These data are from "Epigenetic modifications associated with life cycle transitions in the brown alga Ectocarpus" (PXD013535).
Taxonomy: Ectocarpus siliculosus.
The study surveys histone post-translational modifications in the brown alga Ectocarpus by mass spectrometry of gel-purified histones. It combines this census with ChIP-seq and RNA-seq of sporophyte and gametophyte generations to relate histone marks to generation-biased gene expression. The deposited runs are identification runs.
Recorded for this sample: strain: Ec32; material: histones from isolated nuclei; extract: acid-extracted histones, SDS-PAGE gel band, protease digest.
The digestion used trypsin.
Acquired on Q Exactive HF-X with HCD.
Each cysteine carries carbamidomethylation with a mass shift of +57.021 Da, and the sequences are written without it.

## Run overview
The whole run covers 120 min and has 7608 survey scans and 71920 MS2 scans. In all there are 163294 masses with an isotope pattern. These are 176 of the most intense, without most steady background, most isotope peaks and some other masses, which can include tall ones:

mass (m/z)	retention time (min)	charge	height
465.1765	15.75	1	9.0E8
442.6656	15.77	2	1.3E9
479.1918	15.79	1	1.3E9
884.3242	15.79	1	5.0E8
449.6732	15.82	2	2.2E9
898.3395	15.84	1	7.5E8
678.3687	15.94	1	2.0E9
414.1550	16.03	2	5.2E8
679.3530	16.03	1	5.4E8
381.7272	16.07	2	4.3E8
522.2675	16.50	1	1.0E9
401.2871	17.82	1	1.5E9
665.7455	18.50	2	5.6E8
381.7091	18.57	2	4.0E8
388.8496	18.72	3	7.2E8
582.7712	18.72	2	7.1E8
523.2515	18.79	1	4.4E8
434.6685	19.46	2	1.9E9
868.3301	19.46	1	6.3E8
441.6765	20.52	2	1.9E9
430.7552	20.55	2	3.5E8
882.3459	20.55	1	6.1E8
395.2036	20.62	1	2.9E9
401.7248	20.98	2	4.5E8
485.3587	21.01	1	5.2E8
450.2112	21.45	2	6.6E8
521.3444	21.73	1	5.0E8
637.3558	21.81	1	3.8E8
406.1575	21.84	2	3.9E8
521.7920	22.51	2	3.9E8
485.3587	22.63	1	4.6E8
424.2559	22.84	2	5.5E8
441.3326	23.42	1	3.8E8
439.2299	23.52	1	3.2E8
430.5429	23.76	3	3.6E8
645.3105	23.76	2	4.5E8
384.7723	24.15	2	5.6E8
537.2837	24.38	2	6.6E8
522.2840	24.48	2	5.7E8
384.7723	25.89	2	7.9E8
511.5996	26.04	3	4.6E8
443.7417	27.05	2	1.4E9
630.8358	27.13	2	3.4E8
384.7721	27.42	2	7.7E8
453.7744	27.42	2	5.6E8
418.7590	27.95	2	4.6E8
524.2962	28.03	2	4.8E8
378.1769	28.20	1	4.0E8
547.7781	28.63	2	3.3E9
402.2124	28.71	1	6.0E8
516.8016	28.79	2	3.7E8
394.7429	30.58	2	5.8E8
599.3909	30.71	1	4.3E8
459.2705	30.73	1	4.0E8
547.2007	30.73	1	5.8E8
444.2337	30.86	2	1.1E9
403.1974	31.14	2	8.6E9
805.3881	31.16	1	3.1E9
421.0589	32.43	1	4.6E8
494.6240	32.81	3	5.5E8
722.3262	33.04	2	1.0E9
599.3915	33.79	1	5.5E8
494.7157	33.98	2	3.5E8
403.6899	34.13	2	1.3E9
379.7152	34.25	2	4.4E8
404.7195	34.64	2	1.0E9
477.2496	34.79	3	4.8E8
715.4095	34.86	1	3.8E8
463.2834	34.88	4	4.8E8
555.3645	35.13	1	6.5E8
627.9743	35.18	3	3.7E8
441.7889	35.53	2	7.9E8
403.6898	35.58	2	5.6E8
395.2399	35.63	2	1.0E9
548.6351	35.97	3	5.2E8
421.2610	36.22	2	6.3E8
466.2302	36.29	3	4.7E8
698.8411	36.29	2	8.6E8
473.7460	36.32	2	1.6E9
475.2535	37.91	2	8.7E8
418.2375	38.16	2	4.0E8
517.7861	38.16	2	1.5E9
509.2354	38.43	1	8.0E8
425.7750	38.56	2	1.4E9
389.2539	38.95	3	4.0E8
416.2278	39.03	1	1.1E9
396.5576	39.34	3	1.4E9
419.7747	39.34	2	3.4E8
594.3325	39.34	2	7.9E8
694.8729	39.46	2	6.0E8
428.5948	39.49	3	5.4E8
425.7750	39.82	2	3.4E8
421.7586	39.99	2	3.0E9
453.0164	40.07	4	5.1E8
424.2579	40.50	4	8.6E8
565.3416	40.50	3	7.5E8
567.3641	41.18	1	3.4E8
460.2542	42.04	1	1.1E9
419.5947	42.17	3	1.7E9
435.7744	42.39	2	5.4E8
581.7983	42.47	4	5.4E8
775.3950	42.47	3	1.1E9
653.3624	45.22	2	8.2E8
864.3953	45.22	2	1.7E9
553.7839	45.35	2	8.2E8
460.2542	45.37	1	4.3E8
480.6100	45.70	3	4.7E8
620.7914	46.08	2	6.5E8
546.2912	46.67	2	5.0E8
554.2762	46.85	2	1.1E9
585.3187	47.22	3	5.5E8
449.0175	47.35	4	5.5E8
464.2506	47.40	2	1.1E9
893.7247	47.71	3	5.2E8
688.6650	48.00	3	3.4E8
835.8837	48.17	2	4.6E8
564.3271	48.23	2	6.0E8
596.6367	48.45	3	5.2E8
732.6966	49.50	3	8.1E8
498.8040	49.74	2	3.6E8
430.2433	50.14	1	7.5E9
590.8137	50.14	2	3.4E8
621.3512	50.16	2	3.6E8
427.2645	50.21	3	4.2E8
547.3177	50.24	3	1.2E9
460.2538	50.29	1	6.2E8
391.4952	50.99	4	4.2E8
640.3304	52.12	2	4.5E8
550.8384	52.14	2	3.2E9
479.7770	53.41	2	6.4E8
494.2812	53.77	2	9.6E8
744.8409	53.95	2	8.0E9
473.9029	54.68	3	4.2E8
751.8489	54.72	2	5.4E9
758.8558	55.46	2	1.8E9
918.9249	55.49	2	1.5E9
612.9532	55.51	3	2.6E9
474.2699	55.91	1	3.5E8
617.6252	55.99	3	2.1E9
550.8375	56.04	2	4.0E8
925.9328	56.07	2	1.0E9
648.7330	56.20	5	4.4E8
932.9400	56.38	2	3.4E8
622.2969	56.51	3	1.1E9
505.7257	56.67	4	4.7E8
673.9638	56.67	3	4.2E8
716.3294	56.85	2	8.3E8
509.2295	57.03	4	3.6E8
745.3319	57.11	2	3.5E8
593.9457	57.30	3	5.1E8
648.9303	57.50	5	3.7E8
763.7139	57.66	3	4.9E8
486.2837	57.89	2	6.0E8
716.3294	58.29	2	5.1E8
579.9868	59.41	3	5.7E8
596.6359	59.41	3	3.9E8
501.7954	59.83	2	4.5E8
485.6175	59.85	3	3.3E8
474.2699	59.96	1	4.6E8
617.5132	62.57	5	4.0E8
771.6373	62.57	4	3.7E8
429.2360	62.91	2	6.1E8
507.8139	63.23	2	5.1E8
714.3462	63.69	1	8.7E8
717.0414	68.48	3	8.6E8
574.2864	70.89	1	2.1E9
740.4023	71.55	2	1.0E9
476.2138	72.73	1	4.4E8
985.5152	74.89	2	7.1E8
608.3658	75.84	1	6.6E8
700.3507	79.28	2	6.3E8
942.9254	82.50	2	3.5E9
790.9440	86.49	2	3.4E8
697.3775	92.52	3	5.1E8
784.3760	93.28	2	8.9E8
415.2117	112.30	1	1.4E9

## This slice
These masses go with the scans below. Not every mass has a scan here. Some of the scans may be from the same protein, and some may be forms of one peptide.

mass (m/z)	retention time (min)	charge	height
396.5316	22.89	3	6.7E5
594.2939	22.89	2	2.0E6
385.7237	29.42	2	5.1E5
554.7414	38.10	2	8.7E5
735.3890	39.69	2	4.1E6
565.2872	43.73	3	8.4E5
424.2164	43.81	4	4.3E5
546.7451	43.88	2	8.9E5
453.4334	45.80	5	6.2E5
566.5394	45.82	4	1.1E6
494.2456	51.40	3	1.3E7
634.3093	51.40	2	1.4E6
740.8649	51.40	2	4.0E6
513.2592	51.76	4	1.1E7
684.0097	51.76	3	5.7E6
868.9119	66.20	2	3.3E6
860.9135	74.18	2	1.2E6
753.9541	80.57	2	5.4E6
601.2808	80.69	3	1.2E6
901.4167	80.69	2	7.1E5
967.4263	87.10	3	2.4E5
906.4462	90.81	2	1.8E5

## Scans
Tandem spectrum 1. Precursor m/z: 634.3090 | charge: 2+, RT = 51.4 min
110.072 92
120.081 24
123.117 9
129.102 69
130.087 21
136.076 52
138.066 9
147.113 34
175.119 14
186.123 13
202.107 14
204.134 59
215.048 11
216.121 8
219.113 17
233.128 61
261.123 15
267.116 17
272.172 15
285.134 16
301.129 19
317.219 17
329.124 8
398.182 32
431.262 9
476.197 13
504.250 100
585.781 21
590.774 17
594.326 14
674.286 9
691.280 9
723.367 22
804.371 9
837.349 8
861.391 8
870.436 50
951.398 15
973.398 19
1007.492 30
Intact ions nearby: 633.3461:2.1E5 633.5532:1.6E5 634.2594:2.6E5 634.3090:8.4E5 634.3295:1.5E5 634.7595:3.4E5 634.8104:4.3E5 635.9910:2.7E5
Top hit: PYHFEYNLGK
Estimated probability: 99%
From: Uncharacterized protein (Esi_0003_0047, D7FVV2)
Peak labels:
- imm H, 110.072
- imm F, 120.081
- y_1-18, 129.102
- y_1-17, 130.087
- imm Y, 136.076
- y_1, 147.113
- y_2-18, 186.123
- y_2, 204.134
- a_2, 233.128
- b_2, 261.123
- internal-HF, 285.134
- internal-YH, 301.129
- y_3, 317.219
- b_3, 398.182
- y_4, 431.262
- b_7^2, 476.197
- y_8^2, 504.250
- y_9^2, 585.781
- y_5, 594.326
- b_5, 674.286
- y_6, 723.367
- b_6, 837.349
- y_7, 870.436
- b_7, 951.398
- y_8, 1007.492

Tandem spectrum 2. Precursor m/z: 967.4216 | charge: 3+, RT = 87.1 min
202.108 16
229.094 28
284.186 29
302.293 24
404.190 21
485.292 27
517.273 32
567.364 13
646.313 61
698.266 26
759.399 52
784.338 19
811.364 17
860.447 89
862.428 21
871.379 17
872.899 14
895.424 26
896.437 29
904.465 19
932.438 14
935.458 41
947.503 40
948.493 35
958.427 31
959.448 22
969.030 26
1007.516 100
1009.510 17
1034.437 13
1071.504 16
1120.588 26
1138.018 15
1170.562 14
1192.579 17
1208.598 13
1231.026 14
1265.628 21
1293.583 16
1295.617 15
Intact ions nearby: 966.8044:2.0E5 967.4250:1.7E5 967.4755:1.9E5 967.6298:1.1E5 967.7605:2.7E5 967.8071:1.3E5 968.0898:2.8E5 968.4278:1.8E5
Top hit: LVDPDDESYEEDNDGSLFTIELNDR
Estimated probability: 90%
From: PH domain-containing protein (Esi_0058_0020, D7G4R3)
Peak labels:
- y_3, 404.190
- y_4, 517.273
- y_5, 646.313
- y_6, 759.399
- b_7, 784.338
- y_7, 860.447
- b_8, 871.379
- y_8, 1007.516
- b_9, 1034.437
- y_9, 1120.588

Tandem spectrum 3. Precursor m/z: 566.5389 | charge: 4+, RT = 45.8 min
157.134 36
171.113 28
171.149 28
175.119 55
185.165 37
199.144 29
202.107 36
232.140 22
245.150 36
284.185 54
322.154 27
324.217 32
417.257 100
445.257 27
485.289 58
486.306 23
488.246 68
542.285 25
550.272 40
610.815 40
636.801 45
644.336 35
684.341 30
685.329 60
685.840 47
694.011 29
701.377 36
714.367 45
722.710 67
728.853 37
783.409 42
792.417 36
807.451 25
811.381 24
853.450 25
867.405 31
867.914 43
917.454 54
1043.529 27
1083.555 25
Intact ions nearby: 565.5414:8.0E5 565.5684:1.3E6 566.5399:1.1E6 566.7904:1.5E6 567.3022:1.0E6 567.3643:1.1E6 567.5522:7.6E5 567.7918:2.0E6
Top hit: ALNDRNVPYHFEYNLGKGR
Estimated probability: 99%
From: Uncharacterized protein (Esi_0003_0047, D7FVV2)
Peak labels:
- a_2, 157.134
- y_1, 175.119
- y_2, 232.140
- y_4, 417.257
- y_9^2, 542.285
- y_10^2, 610.815
- b_6, 684.341
- b_12^2, 728.853
- b_7, 783.409
- y_7, 807.451
- b_14^2, 867.405
- b_14^2+i, 867.914
- b_9, 1043.529
- y_9, 1083.555

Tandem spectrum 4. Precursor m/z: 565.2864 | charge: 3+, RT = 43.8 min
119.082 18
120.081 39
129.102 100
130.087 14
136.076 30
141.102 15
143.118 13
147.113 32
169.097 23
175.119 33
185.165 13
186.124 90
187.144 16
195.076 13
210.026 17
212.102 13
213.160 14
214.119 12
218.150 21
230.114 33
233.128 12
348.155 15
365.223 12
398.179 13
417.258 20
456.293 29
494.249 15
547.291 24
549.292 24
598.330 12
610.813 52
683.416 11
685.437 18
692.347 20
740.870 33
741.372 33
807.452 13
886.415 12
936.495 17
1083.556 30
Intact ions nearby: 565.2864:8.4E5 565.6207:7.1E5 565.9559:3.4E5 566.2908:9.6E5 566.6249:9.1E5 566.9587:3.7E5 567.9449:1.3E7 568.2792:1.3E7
Against scan 3, the neutral mass is about 569.29 Da lighter. Shared peaks include scan 3's y_1, y_4, y_7, y_9 and y_10^2. Moved by the same mass: scan 3's b_7 to 214.119 (b_2 here).
Top hit: NVPYHFEYNLGKGR
Estimated probability: 99%
From: Uncharacterized protein (Esi_0003_0047, D7FVV2)
Peak labels:
- imm F, 120.081
- imm Y, 136.076
- y_1, 175.119
- a_2, 186.124
- b_2, 214.119
- y_4, 417.258
- y_12^3, 494.249
- y_10^2, 610.813
- y_11^2, 692.347
- y_12^2, 740.870
- y_12^2+i, 741.372
- y_7, 807.452
- y_8, 936.495
- y_9, 1083.556

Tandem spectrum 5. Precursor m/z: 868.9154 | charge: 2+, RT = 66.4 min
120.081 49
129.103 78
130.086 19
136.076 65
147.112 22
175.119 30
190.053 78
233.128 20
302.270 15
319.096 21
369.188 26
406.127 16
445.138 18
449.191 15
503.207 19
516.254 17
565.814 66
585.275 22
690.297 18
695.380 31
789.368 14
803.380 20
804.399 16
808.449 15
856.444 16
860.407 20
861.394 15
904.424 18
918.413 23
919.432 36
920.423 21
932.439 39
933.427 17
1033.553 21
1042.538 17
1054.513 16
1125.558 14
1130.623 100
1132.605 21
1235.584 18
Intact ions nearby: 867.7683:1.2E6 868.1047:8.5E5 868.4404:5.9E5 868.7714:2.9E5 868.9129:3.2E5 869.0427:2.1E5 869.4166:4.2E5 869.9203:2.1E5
Top hit: [+42.0106]-M[+15.9949]ESGGSPPQISGYLQK
Estimated probability: 99%
From: PH domain-containing protein (Esi_0058_0020, D7G4R3)
Peak labels:
- y_1-18, 129.103
- y_1-17, 130.086
- imm Y, 136.076
- y_1, 147.112
- b_1, 190.053
- b_2, 319.096
- b_3, 406.127
- b_4-18, 445.138
- y_10^2, 565.814
- y_6, 695.380
- y_7, 808.449
- p-17^2, 860.407
- y_9, 1033.553
- y_10, 1130.623

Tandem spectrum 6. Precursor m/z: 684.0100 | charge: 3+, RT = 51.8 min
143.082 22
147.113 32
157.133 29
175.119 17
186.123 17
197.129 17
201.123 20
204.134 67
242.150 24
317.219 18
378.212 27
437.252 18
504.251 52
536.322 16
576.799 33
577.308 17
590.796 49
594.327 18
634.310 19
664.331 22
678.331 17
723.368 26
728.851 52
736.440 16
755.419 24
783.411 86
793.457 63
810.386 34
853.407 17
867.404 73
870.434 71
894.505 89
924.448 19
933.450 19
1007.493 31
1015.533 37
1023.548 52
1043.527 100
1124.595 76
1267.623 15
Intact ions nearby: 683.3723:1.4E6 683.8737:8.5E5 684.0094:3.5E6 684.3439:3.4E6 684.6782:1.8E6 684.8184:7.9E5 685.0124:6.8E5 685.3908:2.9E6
Compared with scan 3, this peptide measures about 213.12 Da lighter. Shared peaks include that scan's b_7, b_9, b_12^2 and b_14^2. Moved by the same mass, divided by the ion's charge: scan 3's y_4 to 204.134 (y_2 here), y_7 to 594.327 (y_5 here), y_9 to 870.434 (y_7 here), y_10^2 to 504.251 (y_8^2 here).
Top hit: ALNDRNVPYHFEYNLGK
Estimated probability: 99%
From: Uncharacterized protein (Esi_0003_0047, D7FVV2)
Peak labels:
- y_1, 147.113
- a_2, 157.133
- y_2-18, 186.123
- internal-VP, 197.129
- y_2, 204.134
- y_3, 317.219
- y_8^2, 504.251
- b_10^2, 590.796
- y_5, 594.327
- y_10^2, 634.310
- b_11^2, 664.331
- p-17^3, 678.331
- y_6, 723.368
- b_12^2, 728.851
- a_7, 755.419
- b_7, 783.411
- b_13^2, 810.386
- y_7-17, 853.407
- b_14^2, 867.404
- y_7, 870.434
- y_15-18^2, 924.448
- y_15^2, 933.450
- y_8, 1007.493
- a_9, 1015.533
- b_9, 1043.527
Another precursor seems to contribute: AAVTETGSLVVYR, charge 2, m/z 683.37; its peaks: b_2 143.082, y_1 175.119, b_3 242.150, y_3 437.252, y_4 536.322, y_6 736.440, y_7 793.457, y_8 894.505, y_9 1023.548, y_10 1124.595

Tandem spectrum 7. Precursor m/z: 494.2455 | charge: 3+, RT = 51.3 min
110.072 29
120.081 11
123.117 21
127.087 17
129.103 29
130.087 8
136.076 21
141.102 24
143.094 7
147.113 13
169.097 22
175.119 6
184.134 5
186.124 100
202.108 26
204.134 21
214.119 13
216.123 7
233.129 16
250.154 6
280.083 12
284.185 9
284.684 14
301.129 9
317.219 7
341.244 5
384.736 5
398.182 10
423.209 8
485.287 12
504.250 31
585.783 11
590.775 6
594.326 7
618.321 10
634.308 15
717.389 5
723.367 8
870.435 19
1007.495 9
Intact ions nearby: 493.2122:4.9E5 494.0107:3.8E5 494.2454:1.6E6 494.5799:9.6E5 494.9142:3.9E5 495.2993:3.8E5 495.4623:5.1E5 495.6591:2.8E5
Compared with scan 1, this peptide measures about 213.11 Da heavier. The two peak together, so the shorter may have broken off the longer in the ion source. Recurring here: scan 1's y_2, y_3, y_5, y_6, y_7, y_8, y_8^2 and y_9^2.
Top hit: NVPYHFEYNLGK
Estimated probability: 99%
From: Uncharacterized protein (Esi_0003_0047, D7FVV2)
Peak labels:
- imm H, 110.072
- imm F, 120.081
- y_1-18, 129.103
- y_1-17, 130.087
- imm Y, 136.076
- y_1, 147.113
- a_2, 186.124
- y_2, 204.134
- b_2, 214.119
- internal-YH, 301.129
- y_3, 317.219
- internal-PYH, 398.182
- y_10^3, 423.209
- y_8^2, 504.250
- y_9^2, 585.783
- y_5, 594.326
- y_10^2, 634.308
- y_6, 723.367
- y_7, 870.435
- y_8, 1007.495

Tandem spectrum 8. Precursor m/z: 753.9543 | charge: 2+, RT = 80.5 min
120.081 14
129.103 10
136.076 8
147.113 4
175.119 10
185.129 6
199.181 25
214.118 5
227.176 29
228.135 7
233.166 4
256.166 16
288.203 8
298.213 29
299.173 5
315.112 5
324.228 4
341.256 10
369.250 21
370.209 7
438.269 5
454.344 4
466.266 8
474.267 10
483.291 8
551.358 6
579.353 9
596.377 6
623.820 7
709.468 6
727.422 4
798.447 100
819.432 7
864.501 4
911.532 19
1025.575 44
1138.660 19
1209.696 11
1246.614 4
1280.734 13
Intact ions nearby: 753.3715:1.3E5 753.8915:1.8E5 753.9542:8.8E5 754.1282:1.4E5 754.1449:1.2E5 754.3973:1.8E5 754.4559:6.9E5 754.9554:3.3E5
Top hit: LLAALNLPQVGEIR
Estimated probability: 99%
From: PH domain-containing protein (Esi_0058_0020, D7G4R3)
Peak labels:
- y_1, 175.119
- internal-LA, 185.129
- a_2, 199.181
- b_2, 227.176
- internal-LN, 228.135
- internal-LAA, 256.166
- y_2, 288.203
- b_3, 298.213
- internal-ALN, 299.173
- a_4, 341.256
- b_4, 369.250
- internal-AALN, 370.209
- internal-LNLP, 438.269
- y_4, 474.267
- b_6-17, 579.353
- b_6, 596.377
- b_7, 709.468
- y_7, 798.447
- y_8, 911.532
- y_9, 1025.575
- y_10, 1138.660
- y_11, 1209.696
- y_12, 1280.734

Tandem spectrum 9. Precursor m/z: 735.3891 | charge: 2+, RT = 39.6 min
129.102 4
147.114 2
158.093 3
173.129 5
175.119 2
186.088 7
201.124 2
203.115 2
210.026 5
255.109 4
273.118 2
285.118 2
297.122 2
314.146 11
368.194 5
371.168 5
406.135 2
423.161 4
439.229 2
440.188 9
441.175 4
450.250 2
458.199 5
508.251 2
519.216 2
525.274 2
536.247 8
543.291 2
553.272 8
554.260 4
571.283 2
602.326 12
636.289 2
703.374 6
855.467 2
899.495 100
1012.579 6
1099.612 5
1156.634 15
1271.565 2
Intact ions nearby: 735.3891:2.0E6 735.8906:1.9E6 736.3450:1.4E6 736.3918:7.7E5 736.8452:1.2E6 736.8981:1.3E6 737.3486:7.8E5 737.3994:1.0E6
Top hit: NAQGSIPVTPGTATR
Estimated probability: 99%
From: PH domain-containing protein (Esi_0058_0020, D7G4R3)
Peak labels:
- a_2, 158.093
- internal-SI-28, 173.129
- y_1, 175.119
- b_2, 186.088
- internal-SI, 201.124
- internal-QGS-18, 255.109
- internal-QGS, 273.118
- b_3-17, 297.122
- b_3, 314.146
- b_4, 371.168
- b_5-18, 440.188
- b_5-17, 441.175
- y_9^2, 450.250
- b_5, 458.199
- a_6, 543.291
- b_6-18, 553.272
- b_6-17, 554.260
- b_6, 571.283
- y_6, 602.326
- y_7, 703.374
- y_9, 899.495
- y_10, 1012.579
- y_11, 1099.612
- y_12, 1156.634

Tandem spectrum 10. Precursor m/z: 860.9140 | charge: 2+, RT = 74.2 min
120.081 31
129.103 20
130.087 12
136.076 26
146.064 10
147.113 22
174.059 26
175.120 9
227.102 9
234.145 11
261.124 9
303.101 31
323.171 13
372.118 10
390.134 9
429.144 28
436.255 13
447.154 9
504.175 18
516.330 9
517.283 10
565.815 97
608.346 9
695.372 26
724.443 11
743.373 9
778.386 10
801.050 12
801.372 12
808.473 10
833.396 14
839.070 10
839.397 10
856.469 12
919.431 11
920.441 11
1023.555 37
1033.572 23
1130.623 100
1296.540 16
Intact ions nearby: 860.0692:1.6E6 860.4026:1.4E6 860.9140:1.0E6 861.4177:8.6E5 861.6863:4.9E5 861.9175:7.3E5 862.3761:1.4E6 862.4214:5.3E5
Compared with scan 5, this peptide measures about 16.00 Da lighter. The peaks in common include scan 5's y_1, y_6, y_9, y_10 and y_10^2. Moved by the same mass: that scan's b_2 to 303.101, b_3 to 390.134.
Top hit: [+42.0106]-MESGGSPPQISGYLQK
Estimated probability: 99%
From: PH domain-containing protein (Esi_0058_0020, D7G4R3)
Peak labels:
- y_1-18, 129.103
- y_1-17, 130.087
- imm Y, 136.076
- a_1, 146.064
- y_1, 147.113
- b_1, 174.059
- b_2, 303.101
- internal-PPQ, 323.171
- b_3, 390.134
- b_4-18, 429.144
- internal-PPQI, 436.255
- b_4, 447.154
- b_5, 504.175
- y_9^2, 517.283
- y_10^2, 565.815
- y_5, 608.346
- y_6, 695.372
- y_9, 1033.572
- y_10, 1130.623

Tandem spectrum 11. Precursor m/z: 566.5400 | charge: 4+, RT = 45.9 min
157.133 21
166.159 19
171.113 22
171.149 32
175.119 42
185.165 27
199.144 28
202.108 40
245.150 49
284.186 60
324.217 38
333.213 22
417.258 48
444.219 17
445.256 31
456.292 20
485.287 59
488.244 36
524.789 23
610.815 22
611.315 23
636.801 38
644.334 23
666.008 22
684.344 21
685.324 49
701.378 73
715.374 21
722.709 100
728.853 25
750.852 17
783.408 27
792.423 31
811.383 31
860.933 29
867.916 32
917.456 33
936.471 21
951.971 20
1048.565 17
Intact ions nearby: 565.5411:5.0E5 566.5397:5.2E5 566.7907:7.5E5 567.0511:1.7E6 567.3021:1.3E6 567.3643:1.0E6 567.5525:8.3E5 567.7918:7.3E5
The same precursor as scan 3 and at about the same time. The peaks in common include scan 3's b_6, b_7, b_12^2, y_1, y_4 and y_10^2.
Top hit: ALNDRNVPYHFEYNLGKGR
Estimated probability: 90%
From: Uncharacterized protein (Esi_0003_0047, D7FVV2)
Peak labels:
- a_2, 157.133
- y_1, 175.119
- y_4, 417.258
- y_10^2, 610.815
- y_10^2+i, 611.315
- b_6, 684.344
- b_12^2, 728.853
- b_7, 783.408

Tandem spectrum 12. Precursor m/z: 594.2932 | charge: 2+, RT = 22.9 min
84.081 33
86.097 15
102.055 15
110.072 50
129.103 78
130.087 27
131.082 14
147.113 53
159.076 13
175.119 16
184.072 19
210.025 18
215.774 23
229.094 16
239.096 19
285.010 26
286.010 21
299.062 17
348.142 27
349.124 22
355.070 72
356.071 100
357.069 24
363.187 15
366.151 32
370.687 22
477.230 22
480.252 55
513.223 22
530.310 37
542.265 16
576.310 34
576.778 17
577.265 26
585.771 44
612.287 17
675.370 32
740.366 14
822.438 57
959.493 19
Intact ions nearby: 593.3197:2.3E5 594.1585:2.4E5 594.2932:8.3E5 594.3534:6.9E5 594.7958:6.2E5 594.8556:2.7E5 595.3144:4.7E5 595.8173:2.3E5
Top hit: NNHFVVNSEK
Estimated probability: 99%
From: mRNA binding protein (Esi_0007_0148, D8LRS9)
Peak labels:
- imm K-17, 84.081
- imm E, 102.055
- imm H, 110.072
- y_1-18, 129.103
- y_1-17, 130.087
- y_1, 147.113
- b_2, 229.094
- b_3-18, 348.142
- b_3-17, 349.124
- y_3, 363.187
- b_3, 366.151
- y_4, 477.230
- y_8^2, 480.252
- b_4, 513.223
- y_5, 576.310
- b_5, 612.287
- y_6, 675.370
- y_7, 822.438
- y_8, 959.493

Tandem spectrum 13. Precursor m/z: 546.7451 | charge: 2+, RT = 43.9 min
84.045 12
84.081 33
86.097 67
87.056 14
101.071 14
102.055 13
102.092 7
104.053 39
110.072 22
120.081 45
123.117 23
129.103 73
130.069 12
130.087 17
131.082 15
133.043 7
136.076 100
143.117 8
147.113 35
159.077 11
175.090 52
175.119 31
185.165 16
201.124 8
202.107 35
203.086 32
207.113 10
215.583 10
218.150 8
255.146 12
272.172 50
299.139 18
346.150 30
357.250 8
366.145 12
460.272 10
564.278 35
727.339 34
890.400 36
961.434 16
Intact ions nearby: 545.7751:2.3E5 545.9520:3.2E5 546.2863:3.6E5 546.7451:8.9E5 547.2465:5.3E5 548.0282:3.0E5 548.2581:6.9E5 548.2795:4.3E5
Top hit: MAYYYEPR
Estimated probability: 99%
From: mRNA binding protein (Esi_0007_0148, D8LRS9)
Peak labels:
- imm E-18, 84.045
- imm E, 102.055
- imm M, 104.053
- imm Y, 136.076
- a_2, 175.090
- y_1, 175.119
- b_2, 203.086
- y_2-17, 255.146
- y_2, 272.172
- b_3, 366.145
- y_4, 564.278
- y_5, 727.339
- y_6, 890.400
- y_7, 961.434

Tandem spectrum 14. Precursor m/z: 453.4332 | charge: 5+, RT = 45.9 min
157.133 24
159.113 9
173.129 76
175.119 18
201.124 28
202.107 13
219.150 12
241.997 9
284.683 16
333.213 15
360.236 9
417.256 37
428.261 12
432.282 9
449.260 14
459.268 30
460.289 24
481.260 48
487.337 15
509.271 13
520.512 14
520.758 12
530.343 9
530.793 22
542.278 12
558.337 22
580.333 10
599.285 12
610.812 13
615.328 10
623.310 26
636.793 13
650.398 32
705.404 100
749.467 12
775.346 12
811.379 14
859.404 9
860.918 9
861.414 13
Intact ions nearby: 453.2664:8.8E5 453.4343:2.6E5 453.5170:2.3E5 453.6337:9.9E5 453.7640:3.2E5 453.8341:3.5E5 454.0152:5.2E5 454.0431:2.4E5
The same neutral mass as scan 11, in a different charge state and at about the same time. Shared peaks include that scan's y_1, y_4 and y_10^2.
Top hit: ALNDRNVPYHFEYNLGKGR
Estimated probability: 90%
From: Uncharacterized protein (Esi_0003_0047, D7FVV2)
Peak labels:
- a_2, 157.133
- y_1, 175.119
- y_3, 360.236
- y_4, 417.256
- y_5, 530.343
- y_9^2, 542.278
- y_10^2, 610.812

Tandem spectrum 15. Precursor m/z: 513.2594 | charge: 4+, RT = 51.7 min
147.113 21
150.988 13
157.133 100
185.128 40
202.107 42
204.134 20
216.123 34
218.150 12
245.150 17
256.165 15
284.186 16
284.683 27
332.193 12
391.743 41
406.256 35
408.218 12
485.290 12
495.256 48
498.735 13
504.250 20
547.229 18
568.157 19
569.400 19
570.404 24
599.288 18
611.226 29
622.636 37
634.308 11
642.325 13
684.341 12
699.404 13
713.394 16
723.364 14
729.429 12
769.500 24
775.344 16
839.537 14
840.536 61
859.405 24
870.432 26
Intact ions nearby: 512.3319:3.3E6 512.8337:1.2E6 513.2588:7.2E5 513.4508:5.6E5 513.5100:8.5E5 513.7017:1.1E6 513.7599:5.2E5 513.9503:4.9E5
The same neutral mass as scan 6, in a different charge state and at about the same time. Shared peaks include that scan's y_1, y_2, y_6, y_7, y_8^2 and y_10^2.
Top hit: ALNDRNVPYHFEYNLGK
Estimated probability: 99%
From: Uncharacterized protein (Esi_0003_0047, D7FVV2)
Peak labels:
- y_1, 147.113
- a_2, 157.133
- b_2, 185.128
- y_2, 204.134
- y_8^2, 504.250
- y_15^3, 622.636
- y_10^2, 634.308
- b_6, 684.341
- y_6, 723.364
- y_7, 870.432

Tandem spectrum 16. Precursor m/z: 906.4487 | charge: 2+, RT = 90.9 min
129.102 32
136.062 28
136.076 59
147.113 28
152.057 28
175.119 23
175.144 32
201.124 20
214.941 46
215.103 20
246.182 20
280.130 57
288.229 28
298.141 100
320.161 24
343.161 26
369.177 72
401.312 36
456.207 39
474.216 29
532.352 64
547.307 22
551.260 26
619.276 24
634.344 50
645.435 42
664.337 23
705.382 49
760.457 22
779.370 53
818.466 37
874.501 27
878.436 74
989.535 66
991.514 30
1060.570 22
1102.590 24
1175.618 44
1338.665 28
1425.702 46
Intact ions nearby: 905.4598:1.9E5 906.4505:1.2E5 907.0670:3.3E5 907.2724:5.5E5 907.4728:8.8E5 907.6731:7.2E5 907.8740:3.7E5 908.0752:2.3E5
Top hit: [+42.0106]-ATTASYDELLASATEVK
Estimated probability: 99%
From: Uncharacterized protein (Esi_0185_0037, D7FP45)
Peak labels:
- y_1-18, 129.102
- imm Y, 136.076
- y_1, 147.113
- b_2, 215.103
- y_2, 246.182
- b_3-18, 298.141
- b_4-18, 369.177
- b_5-18, 456.207
- b_5, 474.216
- y_5, 547.307
- b_6-18, 619.276
- y_6, 634.344
- y_7, 705.382
- y_8, 818.466
- y_10, 1060.570
- y_11, 1175.618
- y_12, 1338.665
- y_13, 1425.702

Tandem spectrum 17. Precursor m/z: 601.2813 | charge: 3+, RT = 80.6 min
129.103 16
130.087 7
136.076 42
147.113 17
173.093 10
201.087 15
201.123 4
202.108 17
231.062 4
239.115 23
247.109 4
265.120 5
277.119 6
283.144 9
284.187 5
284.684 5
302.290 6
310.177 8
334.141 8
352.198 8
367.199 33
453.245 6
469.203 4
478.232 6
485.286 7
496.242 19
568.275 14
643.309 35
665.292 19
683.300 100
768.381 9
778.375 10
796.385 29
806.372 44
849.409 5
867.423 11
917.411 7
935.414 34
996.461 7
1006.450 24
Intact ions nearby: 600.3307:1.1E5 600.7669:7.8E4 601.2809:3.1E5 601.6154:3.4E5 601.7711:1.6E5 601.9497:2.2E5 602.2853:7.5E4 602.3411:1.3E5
Top hit: HTITDDLAEYFEGYK
Estimated probability: 99%
From: mRNA binding protein (Esi_0007_0148, D8LRS9)
Peak labels:
- y_1-18, 129.103
- y_1-17, 130.087
- imm Y, 136.076
- y_1, 147.113
- internal-AE-28, 173.093
- internal-AE, 201.087
- internal-DD, 231.062
- b_2, 239.115
- internal-FE, 277.119
- y_2, 310.177
- internal-FEG, 334.141
- b_3, 352.198
- y_3, 367.199
- b_4, 453.245
- y_4-18, 478.232
- y_4, 496.242
- b_5, 568.275
- y_5, 643.309
- b_6-18, 665.292
- b_6, 683.300
- b_7-18, 778.375
- b_7, 796.385
- y_6, 806.372
- b_8-18, 849.409
- b_8, 867.423
- y_7-18, 917.411
- y_7, 935.414
- b_9, 996.461
- y_8, 1006.450

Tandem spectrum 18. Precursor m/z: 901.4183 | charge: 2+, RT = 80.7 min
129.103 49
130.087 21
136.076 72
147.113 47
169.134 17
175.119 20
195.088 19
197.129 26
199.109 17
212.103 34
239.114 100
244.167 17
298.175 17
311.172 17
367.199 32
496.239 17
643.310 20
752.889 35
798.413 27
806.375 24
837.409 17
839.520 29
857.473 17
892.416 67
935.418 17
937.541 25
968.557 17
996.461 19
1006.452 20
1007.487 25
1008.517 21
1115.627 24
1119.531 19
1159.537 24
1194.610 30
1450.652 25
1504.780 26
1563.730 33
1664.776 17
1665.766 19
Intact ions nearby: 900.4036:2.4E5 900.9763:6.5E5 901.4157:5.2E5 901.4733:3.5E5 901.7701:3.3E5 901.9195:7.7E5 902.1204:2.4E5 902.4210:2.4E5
The same neutral mass as scan 17, in a different charge state and at about the same time. The peaks in common include that scan's b_9, y_1, y_3, y_4, y_5, y_6, y_7 and y_8.
Top hit: HTITDDLAEYFEGYK
Estimated probability: 99%
From: mRNA binding protein (Esi_0007_0148, D8LRS9)
Peak labels:
- y_1-18, 129.103
- y_1-17, 130.087
- imm Y, 136.076
- y_1, 147.113
- b_2, 239.114
- y_3, 367.199
- y_4, 496.239
- y_5, 643.310
- y_6, 806.375
- p-18^2, 892.416
- y_7, 935.418
- b_9, 996.461
- y_8, 1006.452
- y_9, 1119.531
- b_10, 1159.537
- y_12, 1450.652
- y_13, 1563.730
- y_14, 1664.776
- y_14+i, 1665.766

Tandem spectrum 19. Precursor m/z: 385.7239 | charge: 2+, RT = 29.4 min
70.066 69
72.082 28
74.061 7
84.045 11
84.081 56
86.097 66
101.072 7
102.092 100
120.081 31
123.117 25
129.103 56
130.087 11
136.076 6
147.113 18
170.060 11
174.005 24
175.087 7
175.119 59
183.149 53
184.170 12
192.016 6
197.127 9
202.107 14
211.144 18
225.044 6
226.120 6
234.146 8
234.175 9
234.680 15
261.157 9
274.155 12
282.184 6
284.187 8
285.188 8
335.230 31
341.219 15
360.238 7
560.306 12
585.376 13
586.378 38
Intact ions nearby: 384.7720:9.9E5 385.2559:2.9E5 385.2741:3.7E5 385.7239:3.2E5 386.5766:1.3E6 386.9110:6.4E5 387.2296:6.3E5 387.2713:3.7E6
Top hit: PLADLNK
Estimated probability: 98%
From: Uncharacterized protein (Esi_0058_0051, D7G4S5)
Peak labels:
- imm P, 70.066
- imm K-17, 84.081
- imm L/I, 86.097
- y_1-18, 129.103
- y_1-17, 130.087
- y_1, 147.113
- a_2, 183.149
- b_2, 211.144
- y_2, 261.157
- b_3, 282.184
- y_5, 560.306

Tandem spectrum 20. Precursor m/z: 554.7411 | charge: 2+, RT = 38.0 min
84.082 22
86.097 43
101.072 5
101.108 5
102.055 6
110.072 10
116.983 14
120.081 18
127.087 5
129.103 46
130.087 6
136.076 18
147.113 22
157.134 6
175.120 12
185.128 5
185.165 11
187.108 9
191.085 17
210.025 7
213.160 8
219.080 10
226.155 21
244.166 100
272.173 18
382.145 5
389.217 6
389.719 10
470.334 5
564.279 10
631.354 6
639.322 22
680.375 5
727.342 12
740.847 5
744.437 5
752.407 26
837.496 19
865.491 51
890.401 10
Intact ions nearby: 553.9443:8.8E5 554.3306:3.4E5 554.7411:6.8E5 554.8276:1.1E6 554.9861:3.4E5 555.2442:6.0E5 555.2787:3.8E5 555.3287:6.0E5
Compared with scan 13, the neutral mass is about 15.99 Da heavier. Recurring here: that scan's y_1, y_2, y_4, y_5 and y_6. Moved by the same mass: scan 13's b_2 to 219.080, b_3 to 382.145.
Top hit: M[+15.9949]AYYYEPR
Estimated probability: 99%
From: mRNA binding protein (Esi_0007_0148, D8LRS9)
Peak labels:
- imm E, 102.055
- imm Y, 136.076
- y_1, 175.120
- a_2, 191.085
- b_2, 219.080
- y_2, 272.173
- b_3, 382.145
- y_4, 564.279
- y_5, 727.342
- y_6, 890.401

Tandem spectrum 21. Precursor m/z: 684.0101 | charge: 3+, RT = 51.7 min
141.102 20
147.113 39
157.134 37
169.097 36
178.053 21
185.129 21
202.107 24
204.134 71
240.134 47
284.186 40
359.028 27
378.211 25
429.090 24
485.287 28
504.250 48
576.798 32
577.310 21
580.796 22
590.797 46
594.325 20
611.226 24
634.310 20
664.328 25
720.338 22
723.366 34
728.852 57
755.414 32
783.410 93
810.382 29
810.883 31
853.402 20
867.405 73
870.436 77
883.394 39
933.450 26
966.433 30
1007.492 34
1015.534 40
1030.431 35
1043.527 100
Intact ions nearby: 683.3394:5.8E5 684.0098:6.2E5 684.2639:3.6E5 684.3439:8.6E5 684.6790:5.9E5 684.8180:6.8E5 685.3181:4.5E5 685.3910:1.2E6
The same neutral mass as scan 15, in a different charge state and at about the same time. Shared peaks include scan 15's b_2, y_1, y_2, y_6, y_7, y_8^2 and y_10^2.
Top hit: ALNDRNVPYHFEYNLGK
Estimated probability: 99%
From: Uncharacterized protein (Esi_0003_0047, D7FVV2)
Peak labels:
- y_1, 147.113
- a_2, 157.134
- b_2, 185.129
- y_2, 204.134
- y_8^2, 504.250
- b_10^2, 590.797
- y_5, 594.325
- y_10^2, 634.310
- b_11^2, 664.328
- b_12-17^2, 720.338
- y_6, 723.366
- b_12^2, 728.852
- a_7, 755.414
- b_7, 783.410
- b_13^2, 810.382
- b_13^2+i, 810.883
- y_7-17, 853.402
- b_14^2, 867.405
- y_7, 870.436
- y_15^2, 933.450
- y_8, 1007.492
- a_9, 1015.534
- b_9, 1043.527

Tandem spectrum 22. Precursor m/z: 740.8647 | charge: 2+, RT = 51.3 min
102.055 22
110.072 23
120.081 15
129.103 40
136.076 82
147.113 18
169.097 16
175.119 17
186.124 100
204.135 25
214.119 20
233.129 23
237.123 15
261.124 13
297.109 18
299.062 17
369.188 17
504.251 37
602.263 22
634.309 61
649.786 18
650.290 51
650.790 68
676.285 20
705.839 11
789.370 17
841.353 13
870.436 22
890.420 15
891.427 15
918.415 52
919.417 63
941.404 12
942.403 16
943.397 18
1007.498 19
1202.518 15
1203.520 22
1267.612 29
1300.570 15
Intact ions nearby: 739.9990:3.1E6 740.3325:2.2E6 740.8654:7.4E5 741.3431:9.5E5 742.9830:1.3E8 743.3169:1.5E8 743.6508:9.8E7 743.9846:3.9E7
The same neutral mass as scan 7, in a different charge state and at about the same time. Recurring here: scan 7's b_2, y_1, y_2, y_7, y_8, y_8^2 and y_10^2.
Top hit: NVPYHFEYNLGK
Estimated probability: 90%
From: Uncharacterized protein (Esi_0003_0047, D7FVV2)
Peak labels:
- imm E, 102.055
- imm H, 110.072
- imm F, 120.081
- y_1-18, 129.103
- imm Y, 136.076
- y_1, 147.113
- a_2, 186.124
- y_2, 204.135
- b_2, 214.119
- internal-PY-28, 233.129
- internal-PY, 261.124
- y_8^2, 504.251
- y_10^2, 634.309
- y_7, 870.436
- y_8, 1007.498
- y_10, 1267.612

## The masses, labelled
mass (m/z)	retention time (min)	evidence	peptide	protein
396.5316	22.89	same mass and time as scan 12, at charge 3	NNHFVVNSEK	mRNA binding protein (D8LRS9)
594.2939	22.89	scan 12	NNHFVVNSEK	mRNA binding protein (D8LRS9)
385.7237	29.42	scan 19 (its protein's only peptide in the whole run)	PLADLNK	Uncharacterized protein (D7G4S5) (rests on one peptide)
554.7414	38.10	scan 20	M[+15.9949]AYYYEPR	mRNA binding protein (D8LRS9)
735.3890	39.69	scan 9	NAQGSIPVTPGTATR	PH domain-containing protein (D7G4R3)
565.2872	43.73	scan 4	NVPYHFEYNLGKGR	Uncharacterized protein (D7FVV2)
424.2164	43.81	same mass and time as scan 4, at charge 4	NVPYHFEYNLGKGR	Uncharacterized protein (D7FVV2)
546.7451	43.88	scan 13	MAYYYEPR	mRNA binding protein (D8LRS9)
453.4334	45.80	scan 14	ALNDRNVPYHFEYNLGKGR	Uncharacterized protein (D7FVV2)
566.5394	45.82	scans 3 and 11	ALNDRNVPYHFEYNLGKGR	Uncharacterized protein (D7FVV2)
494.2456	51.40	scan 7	NVPYHFEYNLGK	Uncharacterized protein (D7FVV2)
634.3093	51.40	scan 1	PYHFEYNLGK	Uncharacterized protein (D7FVV2)
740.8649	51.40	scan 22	NVPYHFEYNLGK	Uncharacterized protein (D7FVV2)
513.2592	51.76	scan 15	ALNDRNVPYHFEYNLGK	Uncharacterized protein (D7FVV2)
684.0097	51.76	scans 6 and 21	ALNDRNVPYHFEYNLGK	Uncharacterized protein (D7FVV2)
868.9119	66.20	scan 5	[+42.0106]-M[+15.9949]ESGGSPPQISGYLQK	PH domain-containing protein (D7G4R3)
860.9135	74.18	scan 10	[+42.0106]-MESGGSPPQISGYLQK	PH domain-containing protein (D7G4R3)
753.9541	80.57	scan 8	LLAALNLPQVGEIR	PH domain-containing protein (D7G4R3)
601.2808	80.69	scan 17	HTITDDLAEYFEGYK	mRNA binding protein (D8LRS9)
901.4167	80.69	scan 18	HTITDDLAEYFEGYK	mRNA binding protein (D8LRS9)
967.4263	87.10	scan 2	LVDPDDESYEEDNDGSLFTIELNDR	PH domain-containing protein (D7G4R3)
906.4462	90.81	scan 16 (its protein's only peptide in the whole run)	[+42.0106]-ATTASYDELLASATEVK	Uncharacterized protein (D7FP45) (rests on one peptide)

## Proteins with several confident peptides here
- Scans 1, 3, 4, 6, 7, 11, 14, 15, 21 and 22: 5 peptides of Uncharacterized protein (Esi_0003_0047, D7FVV2). These scans cover residues 143-161 of its 168 residues.
- Scans 2, 5, 8, 9 and 10: 4 peptides of PH domain-containing protein (Esi_0058_0020, D7G4R3). These scans cover residues 1-16, 46-84 and 127-141 of its 162 residues.
- Scans 12, 13, 17, 18 and 20: 3 peptides of mRNA binding protein (Esi_0007_0148, D8LRS9). These scans cover residues 250-257, 270-279 and 290-304 of its 333 residues.